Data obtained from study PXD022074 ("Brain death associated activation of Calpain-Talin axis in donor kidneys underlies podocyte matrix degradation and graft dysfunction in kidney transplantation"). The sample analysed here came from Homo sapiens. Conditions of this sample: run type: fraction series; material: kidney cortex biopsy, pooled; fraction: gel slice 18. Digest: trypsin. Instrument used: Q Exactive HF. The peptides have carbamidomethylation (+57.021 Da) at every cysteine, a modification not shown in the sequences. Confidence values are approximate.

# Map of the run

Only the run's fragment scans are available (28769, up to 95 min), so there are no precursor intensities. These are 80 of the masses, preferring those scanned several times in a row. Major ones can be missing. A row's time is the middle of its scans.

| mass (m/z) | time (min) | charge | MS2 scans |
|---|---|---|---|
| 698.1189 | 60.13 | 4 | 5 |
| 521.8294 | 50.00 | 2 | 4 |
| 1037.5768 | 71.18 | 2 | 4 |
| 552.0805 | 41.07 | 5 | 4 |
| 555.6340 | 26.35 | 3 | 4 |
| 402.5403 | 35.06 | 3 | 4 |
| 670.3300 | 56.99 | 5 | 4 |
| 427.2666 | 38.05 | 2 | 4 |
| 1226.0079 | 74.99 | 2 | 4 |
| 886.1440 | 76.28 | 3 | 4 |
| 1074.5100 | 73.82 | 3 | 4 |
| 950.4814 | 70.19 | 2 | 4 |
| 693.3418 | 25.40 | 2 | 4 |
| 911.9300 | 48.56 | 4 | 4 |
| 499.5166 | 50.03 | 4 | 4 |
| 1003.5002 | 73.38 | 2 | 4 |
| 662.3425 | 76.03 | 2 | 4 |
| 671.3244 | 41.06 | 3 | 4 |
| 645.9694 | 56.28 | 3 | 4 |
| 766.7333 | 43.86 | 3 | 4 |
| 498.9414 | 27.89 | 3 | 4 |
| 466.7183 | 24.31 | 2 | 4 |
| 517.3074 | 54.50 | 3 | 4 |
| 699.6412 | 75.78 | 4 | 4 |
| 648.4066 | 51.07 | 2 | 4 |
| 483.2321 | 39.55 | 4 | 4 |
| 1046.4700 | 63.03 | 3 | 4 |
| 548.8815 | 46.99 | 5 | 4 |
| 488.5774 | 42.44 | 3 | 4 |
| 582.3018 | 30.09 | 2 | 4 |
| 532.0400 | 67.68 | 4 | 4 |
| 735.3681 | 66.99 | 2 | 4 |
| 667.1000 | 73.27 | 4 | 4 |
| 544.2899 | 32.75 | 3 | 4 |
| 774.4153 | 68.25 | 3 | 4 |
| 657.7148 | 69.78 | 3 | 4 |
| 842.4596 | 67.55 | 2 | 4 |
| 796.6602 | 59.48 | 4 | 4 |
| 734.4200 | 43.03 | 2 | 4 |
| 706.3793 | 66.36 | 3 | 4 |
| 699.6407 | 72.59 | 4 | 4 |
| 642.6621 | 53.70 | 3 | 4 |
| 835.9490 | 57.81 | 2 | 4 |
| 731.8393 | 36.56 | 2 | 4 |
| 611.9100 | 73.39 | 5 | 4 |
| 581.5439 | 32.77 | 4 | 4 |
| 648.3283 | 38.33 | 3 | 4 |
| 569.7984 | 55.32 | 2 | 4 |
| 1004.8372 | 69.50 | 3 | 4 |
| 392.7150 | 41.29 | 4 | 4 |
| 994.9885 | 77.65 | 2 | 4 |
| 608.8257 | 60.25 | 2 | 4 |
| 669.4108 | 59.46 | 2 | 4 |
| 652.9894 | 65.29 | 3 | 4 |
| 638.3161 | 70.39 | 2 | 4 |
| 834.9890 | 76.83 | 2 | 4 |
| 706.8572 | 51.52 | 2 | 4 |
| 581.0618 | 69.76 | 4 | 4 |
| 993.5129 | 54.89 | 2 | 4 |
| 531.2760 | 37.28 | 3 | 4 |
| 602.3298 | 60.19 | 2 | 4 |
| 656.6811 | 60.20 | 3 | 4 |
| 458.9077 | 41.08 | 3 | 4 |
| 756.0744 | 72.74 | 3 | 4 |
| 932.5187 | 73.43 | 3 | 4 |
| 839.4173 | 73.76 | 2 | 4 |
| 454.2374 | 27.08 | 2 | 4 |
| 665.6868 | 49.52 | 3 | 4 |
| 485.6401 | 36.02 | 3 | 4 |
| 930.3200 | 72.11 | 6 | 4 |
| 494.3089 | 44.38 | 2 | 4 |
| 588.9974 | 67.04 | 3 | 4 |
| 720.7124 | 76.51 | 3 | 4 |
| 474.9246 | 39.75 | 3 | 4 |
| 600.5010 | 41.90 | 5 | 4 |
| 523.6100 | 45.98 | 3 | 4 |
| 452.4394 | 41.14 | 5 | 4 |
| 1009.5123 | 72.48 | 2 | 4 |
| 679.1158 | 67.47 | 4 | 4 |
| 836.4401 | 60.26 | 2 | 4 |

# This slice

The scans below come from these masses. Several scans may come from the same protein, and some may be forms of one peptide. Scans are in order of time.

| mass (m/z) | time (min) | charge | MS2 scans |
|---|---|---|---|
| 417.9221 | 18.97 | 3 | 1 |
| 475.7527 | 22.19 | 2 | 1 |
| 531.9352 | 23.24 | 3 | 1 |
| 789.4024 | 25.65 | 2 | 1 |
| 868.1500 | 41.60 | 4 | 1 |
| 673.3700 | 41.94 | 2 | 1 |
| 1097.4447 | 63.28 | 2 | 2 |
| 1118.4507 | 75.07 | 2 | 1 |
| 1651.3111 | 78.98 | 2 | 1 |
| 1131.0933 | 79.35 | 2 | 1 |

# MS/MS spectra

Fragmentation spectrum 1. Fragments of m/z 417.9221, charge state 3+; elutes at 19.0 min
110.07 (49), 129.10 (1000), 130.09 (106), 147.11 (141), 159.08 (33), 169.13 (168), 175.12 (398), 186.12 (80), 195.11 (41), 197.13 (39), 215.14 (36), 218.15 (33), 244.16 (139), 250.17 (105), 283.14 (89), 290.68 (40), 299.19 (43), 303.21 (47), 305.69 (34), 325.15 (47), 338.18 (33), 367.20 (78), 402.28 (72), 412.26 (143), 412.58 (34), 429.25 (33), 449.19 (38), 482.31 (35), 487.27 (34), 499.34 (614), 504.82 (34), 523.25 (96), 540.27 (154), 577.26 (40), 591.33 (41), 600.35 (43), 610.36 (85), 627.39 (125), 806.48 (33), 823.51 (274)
Peak assignments: 175.12 -> y_1 +R | 303.21 -> y_2 +K | 402.28 -> y_3 +V | 499.34 -> y_4 +P | 250.17 -> y_4++ | 627.39 -> y_5 +Q | 823.51 -> y_7 +PV | 412.26 -> y_7++ | 504.82 -> y_9++ +GK | 429.25 -> b_4 | 482.31 -> y_4-NH3 | 610.36 -> y_5-NH3 | 305.69 -> y_5-NH3++ | 806.48 -> y_7-NH3 | 283.14 -> b_3-H2O | 169.13 -> internal PV-CO | 186.12 -> internal GK | 197.13 -> internal PV
Plausible peptides:
- KDGKPVQPVKR (very high)

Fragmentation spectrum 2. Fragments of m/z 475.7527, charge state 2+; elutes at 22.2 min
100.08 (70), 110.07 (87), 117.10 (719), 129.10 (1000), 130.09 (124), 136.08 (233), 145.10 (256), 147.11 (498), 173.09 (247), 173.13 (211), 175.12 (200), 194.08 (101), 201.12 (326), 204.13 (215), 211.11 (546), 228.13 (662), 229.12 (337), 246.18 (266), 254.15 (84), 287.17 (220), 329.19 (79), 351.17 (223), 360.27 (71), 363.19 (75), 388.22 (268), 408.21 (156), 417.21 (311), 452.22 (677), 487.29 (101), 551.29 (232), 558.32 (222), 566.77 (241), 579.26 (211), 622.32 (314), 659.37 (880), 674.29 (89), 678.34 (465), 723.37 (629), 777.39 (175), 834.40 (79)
Peak assignments: 147.11 -> y_1 +K | 204.13 -> y_2 +G | 351.17 -> y_3 +M[+15.9949] | 452.22 -> y_4 +T | 551.29 -> y_5 +V | 622.32 -> y_6 +A | 723.37 -> y_7 +T | 228.13 -> b_2 +VQ | 329.19 -> b_3 +T | 129.10 -> y_1-H2O | 130.09 -> y_1-NH3 | 287.17 -> y_3-CH4SO | 388.22 -> y_4-CH4SO | 487.29 -> y_5-CH4SO | 558.32 -> y_6-CH4SO | 659.37 -> y_7-CH4SO | 834.40 -> y_8-NH3 | 417.21 -> y_8-H2O++ | 211.11 -> b_2-NH3
Plausible peptides:
- VQTAVTM[+15.9949]GK (very high)

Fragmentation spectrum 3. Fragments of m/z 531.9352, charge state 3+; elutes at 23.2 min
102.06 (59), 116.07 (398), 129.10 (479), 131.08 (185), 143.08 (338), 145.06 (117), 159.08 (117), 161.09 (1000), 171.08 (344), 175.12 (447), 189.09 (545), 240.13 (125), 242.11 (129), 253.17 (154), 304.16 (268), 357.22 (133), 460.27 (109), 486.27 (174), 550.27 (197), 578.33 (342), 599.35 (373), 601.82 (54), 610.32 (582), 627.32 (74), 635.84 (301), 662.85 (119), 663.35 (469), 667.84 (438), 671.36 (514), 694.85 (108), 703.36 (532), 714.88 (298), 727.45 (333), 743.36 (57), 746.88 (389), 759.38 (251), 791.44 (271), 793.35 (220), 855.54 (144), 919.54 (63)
Peak assignments: 175.12 -> y_1 +R | 550.27 -> y_4 +EM[+15.9949]V | 663.35 -> y_5 +I | 791.44 -> y_6 +K | 919.54 -> y_7 +K | 460.27 -> y_7++ | 610.32 -> y_10++ +GNE | 667.84 -> y_11++ +D | 703.36 -> y_12++ +A | 746.88 -> y_13++ +S | 189.09 -> b_2 +TS | 357.22 -> y_3-CH4SO | 486.27 -> y_4-CH4SO | 599.35 -> y_5-CH4SO | 727.45 -> y_6-CH4SO | 855.54 -> y_7-CH4SO | 578.33 -> y_10-CH4SO++ | 601.82 -> y_10-NH3++ | 635.84 -> y_11-CH4SO++ | 671.36 -> y_12-CH4SO++ | 694.85 -> y_12-NH3++ | 714.88 -> y_13-CH4SO++ | 171.08 -> b_2-H2O | 242.11 -> b_3-H2O | 161.09 -> a_2 | 131.08 -> internal SA-CO | 159.08 -> internal SA | 102.06 -> imm. E
Plausible peptides:
- TSADGNEKKIEM[+15.9949]VR (very high)

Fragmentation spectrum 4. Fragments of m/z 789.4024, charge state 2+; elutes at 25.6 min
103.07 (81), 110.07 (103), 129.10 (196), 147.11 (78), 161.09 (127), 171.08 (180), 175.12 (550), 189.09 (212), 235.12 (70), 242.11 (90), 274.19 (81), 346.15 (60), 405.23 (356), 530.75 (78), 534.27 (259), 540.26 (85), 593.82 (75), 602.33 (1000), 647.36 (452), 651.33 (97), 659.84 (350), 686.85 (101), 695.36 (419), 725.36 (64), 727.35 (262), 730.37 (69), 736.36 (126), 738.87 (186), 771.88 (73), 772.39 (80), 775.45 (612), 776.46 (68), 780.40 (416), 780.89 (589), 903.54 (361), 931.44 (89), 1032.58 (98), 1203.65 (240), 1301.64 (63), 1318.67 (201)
Relative to scan 3, the neutral mass is about 15.99 Da lighter. Shared peaks include that scan's b_2 and y_1. Shifted by that mass, divided by the ion's charge: scan 3's y_4 to 534.27, y_5 to 647.36, y_6 to 775.45, y_7 to 903.54, y_10++ to 602.33.
Peak assignments: 175.12 -> y_1 +R | 274.19 -> y_2 +V | 405.23 -> y_3 +M | 534.27 -> y_4 +E | 647.36 -> y_5 +I | 775.45 -> y_6 +K | 903.54 -> y_7 +K | 1032.58 -> y_8 +E | 1203.65 -> y_10 +GN | 602.33 -> y_10++ | 1318.67 -> y_11 +D | 659.84 -> y_11++ | 695.36 -> y_12++ +A | 738.87 -> y_13++ +S | 189.09 -> b_2 +TS | 931.44 -> b_9 | 593.82 -> y_10-NH3++ | 1301.64 -> y_11-NH3 | 651.33 -> y_11-NH3++ | 686.85 -> y_12-NH3++ | 730.37 -> y_13-NH3++ | 171.08 -> b_2-H2O | 242.11 -> b_3-H2O | 161.09 -> a_2 | 780.40 -> precursor-H2O++ | 780.89 -> precursor-NH3++
Plausible peptides:
- TSADGNEKKIEMVR (very high)

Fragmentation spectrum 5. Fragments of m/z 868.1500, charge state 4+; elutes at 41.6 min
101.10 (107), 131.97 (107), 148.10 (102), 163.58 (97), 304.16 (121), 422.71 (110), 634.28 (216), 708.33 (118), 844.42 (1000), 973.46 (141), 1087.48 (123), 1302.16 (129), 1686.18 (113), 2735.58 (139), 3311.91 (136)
Peak assignments: 304.16 -> y_2 +ER | 634.28 -> y_5 +SNE | 844.42 -> y_7 +PL | 422.71 -> y_7++ | 973.46 -> y_8 +E | 1087.48 -> y_9 +N
Plausible peptides:
- LAEQAERYDDM[+15.9949]AAAM[+15.9949]KNVTELNEPLSNEER (low)

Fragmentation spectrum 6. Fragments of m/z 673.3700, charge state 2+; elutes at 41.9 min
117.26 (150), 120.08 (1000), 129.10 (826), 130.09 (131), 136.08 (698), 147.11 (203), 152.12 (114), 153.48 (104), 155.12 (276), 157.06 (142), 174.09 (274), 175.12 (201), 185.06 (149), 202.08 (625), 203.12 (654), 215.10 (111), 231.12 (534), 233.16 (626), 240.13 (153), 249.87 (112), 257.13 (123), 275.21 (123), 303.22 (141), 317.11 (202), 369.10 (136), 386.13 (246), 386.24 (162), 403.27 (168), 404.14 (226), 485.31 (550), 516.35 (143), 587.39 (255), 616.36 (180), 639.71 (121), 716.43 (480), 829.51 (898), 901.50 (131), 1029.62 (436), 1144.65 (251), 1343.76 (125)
Peak assignments: 147.11 -> y_1 +K | 275.21 -> y_2 +K | 403.27 -> y_3 +Q | 516.35 -> y_4 +I | 587.39 -> y_5 +A | 716.43 -> y_6 +E | 829.51 -> y_7 +L | 1029.62 -> y_9 +SI | 1144.65 -> y_10 +D | 202.08 -> b_2 +NS | 317.11 -> b_3 +D | 404.14 -> b_4 +S | 129.10 -> y_1-H2O | 130.09 -> y_1-NH3 | 386.24 -> y_3-NH3 | 185.06 -> b_2-NH3 | 386.13 -> b_4-H2O | 174.09 -> a_2
Plausible peptides:
- NSDSILEAIQKK (very high)

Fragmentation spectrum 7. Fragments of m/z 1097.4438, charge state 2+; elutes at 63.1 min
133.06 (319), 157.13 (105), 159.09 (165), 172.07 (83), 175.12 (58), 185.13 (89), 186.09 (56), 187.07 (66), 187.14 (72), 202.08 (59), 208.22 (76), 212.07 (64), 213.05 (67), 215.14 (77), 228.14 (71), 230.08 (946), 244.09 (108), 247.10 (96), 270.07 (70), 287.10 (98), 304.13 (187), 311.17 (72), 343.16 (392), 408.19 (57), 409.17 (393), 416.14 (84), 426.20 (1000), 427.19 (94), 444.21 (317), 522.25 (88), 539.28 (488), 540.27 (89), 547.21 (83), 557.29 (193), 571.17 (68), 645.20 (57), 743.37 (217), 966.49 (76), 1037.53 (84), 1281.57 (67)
Peak assignments: 133.06 -> y_1 +N | 247.10 -> y_2 +N | 304.13 -> y_3 +G | 547.21 -> y_6 +GGE | 230.08 -> b_2 +DN | 343.16 -> b_3 +L | 444.21 -> b_4 +T | 557.29 -> b_5 +L | 743.37 -> b_6 +W | 287.10 -> y_3-NH3 | 416.14 -> y_4-NH3 | 645.20 -> y_7-NH3 | 212.07 -> b_2-H2O | 213.05 -> b_2-NH3 | 426.20 -> b_4-H2O | 539.28 -> b_5-H2O | 540.27 -> b_5-NH3 | 202.08 -> a_2 | 172.07 -> internal GN | 187.07 -> internal GE | 187.14 -> internal LT-CO | 215.14 -> internal LT | 228.14 -> internal NL | 244.09 -> internal DQ | 159.09 -> imm. W
Plausible peptides:
- DNLTLWTSDQQDDDGGEGNN (high)

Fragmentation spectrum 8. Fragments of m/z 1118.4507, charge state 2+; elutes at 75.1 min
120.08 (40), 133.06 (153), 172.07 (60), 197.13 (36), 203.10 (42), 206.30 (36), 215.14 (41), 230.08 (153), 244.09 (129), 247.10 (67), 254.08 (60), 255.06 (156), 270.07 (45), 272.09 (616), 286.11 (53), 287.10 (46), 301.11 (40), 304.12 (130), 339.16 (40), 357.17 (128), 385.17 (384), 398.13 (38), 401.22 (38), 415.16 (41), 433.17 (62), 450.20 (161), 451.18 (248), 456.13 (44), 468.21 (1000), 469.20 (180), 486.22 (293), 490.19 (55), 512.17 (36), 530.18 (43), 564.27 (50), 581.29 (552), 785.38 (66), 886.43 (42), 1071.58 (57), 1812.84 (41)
Compared with scan 7, this peptide measures about 42.01 Da heavier. Recurring here: that scan's y_1, y_2 and y_3. Moved by the same mass: scan 7's b_2 to 272.09, b_3 to 385.17, b_4 to 486.22, b_6 to 785.38.
Peak assignments: 133.06 -> y_1 +N | 247.10 -> y_2 +N | 304.12 -> y_3 +G | 433.17 -> y_4 +E | 490.19 -> y_5 +G | 272.09 -> b_2 +[+42.0106]-DN | 385.17 -> b_3 +L | 486.22 -> b_4 +T | 785.38 -> b_6 +LW | 886.43 -> b_7 +T | 230.08 -> y_2-NH3 | 287.10 -> y_3-NH3 | 415.16 -> y_4-H2O | 530.18 -> y_6-NH3 | 254.08 -> b_2-H2O | 255.06 -> b_2-NH3 | 468.21 -> b_4-H2O | 581.29 -> b_5-H2O | 244.09 -> a_2 | 357.17 -> a_3 | 172.07 -> internal GN | 197.13 -> internal LT-H2O | 215.14 -> internal LT | 301.11 -> internal EGN | 401.22 -> internal TLW
Plausible peptides:
- [+42.0106]-DNLTLWTSDQQDDDGGEGNN (high)

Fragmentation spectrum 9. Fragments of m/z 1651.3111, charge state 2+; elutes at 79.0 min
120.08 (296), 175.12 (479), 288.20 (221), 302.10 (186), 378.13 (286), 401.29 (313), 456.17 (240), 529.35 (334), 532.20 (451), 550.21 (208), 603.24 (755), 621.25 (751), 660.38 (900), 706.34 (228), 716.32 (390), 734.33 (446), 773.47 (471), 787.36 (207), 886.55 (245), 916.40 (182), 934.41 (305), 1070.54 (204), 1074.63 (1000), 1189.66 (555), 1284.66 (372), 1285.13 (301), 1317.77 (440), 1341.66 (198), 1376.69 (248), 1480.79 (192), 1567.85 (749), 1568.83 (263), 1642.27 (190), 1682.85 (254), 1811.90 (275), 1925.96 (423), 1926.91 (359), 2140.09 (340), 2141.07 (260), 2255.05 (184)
Peak assignments: 175.12 -> y_1 +R | 288.20 -> y_2 +L | 401.29 -> y_3 +L | 529.35 -> y_4 +Q | 660.38 -> y_5 +M | 773.47 -> y_6 +I | 886.55 -> y_7 +L | 1074.63 -> y_9 +ST | 1189.66 -> y_10 +D | 1317.77 -> y_11 +K | 1567.85 -> y_13 +SY | 1682.85 -> y_14 +D | 1811.90 -> y_15 +E | 1925.96 -> y_16 +N | 2140.09 -> y_18 +TL | 1070.54 -> y_18++ | 1284.66 -> y_22++ | 1376.69 -> y_24++ +AI | 550.21 -> b_5 | 621.25 -> b_6 +A | 734.33 -> b_7 +I | 934.41 -> b_9 +AE | 532.20 -> b_5-H2O | 603.24 -> b_6-H2O | 716.32 -> b_7-H2O | 787.36 -> b_8-H2O | 916.40 -> b_9-H2O | 706.34 -> a_7 | 302.10 -> internal DDA | 378.13 -> internal FDD | 120.08 -> imm. F
Plausible peptides:
- TAFDDAIAELDTLNEDSYKDSTLIMQLLR (very high)

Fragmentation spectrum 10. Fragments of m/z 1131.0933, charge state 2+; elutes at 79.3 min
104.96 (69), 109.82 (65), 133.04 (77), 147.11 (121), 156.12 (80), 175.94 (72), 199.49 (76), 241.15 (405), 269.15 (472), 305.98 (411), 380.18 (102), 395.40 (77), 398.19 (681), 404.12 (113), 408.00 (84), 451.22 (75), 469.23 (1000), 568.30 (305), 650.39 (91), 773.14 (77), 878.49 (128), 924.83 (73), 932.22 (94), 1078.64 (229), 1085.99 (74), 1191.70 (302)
Peak assignments: 147.11 -> y_1 +K | 650.39 -> y_5 | 878.49 -> y_7 +LD | 1078.64 -> y_9 +SL | 1191.70 -> y_10 +L | 269.15 -> b_2 +[+26.0157]-EL | 398.19 -> b_3 +E | 469.23 -> b_4 +A | 568.30 -> b_5 +V | 380.18 -> b_3-H2O | 451.22 -> b_4-H2O | 241.15 -> a_2 | 404.12 -> internal CQD | 133.04 -> imm. C(cam)
Plausible peptides:
- [+26.0157]-ELEAVCQDVLSLLDNYLIK (high)

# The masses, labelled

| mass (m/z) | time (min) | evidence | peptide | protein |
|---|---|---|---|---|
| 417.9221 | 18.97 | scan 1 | KDGKPVQPVKR | ZMAT2 |
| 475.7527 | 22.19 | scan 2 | VQTAVTM[+15.9949]GK | CHMP1B |
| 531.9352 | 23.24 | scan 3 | TSADGNEKKIEM[+15.9949]VR | YWHAG |
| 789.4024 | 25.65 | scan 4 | TSADGNEKKIEMVR | YWHAG |
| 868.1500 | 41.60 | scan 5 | LAEQAERYDDM[+15.9949]AAAM[+15.9949]KNVTELNEPLSNEER (uncertain) | YWHAG, if the peptide is right |
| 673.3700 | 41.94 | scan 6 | NSDSILEAIQKK | NDUFV2 |
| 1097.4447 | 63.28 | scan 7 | DNLTLWTSDQQDDDGGEGNN | YWHAG |
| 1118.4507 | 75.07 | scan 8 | [+42.0106]-DNLTLWTSDQQDDDGGEGNN | YWHAG |
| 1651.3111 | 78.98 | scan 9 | TAFDDAIAELDTLNEDSYKDSTLIMQLLR | YWHAG |
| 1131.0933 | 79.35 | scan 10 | [+26.0157]-ELEAVCQDVLSLLDNYLIK | YWHAG |

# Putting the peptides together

- Scans 3, 4, 7, 8, 9 and 10: 4 peptides of 14-3-3 protein gamma (YWHAG, P61981). These scans cover residues 70-83, 92-110 and 199-247 of its 247 residues. Scan 5 may belong here too.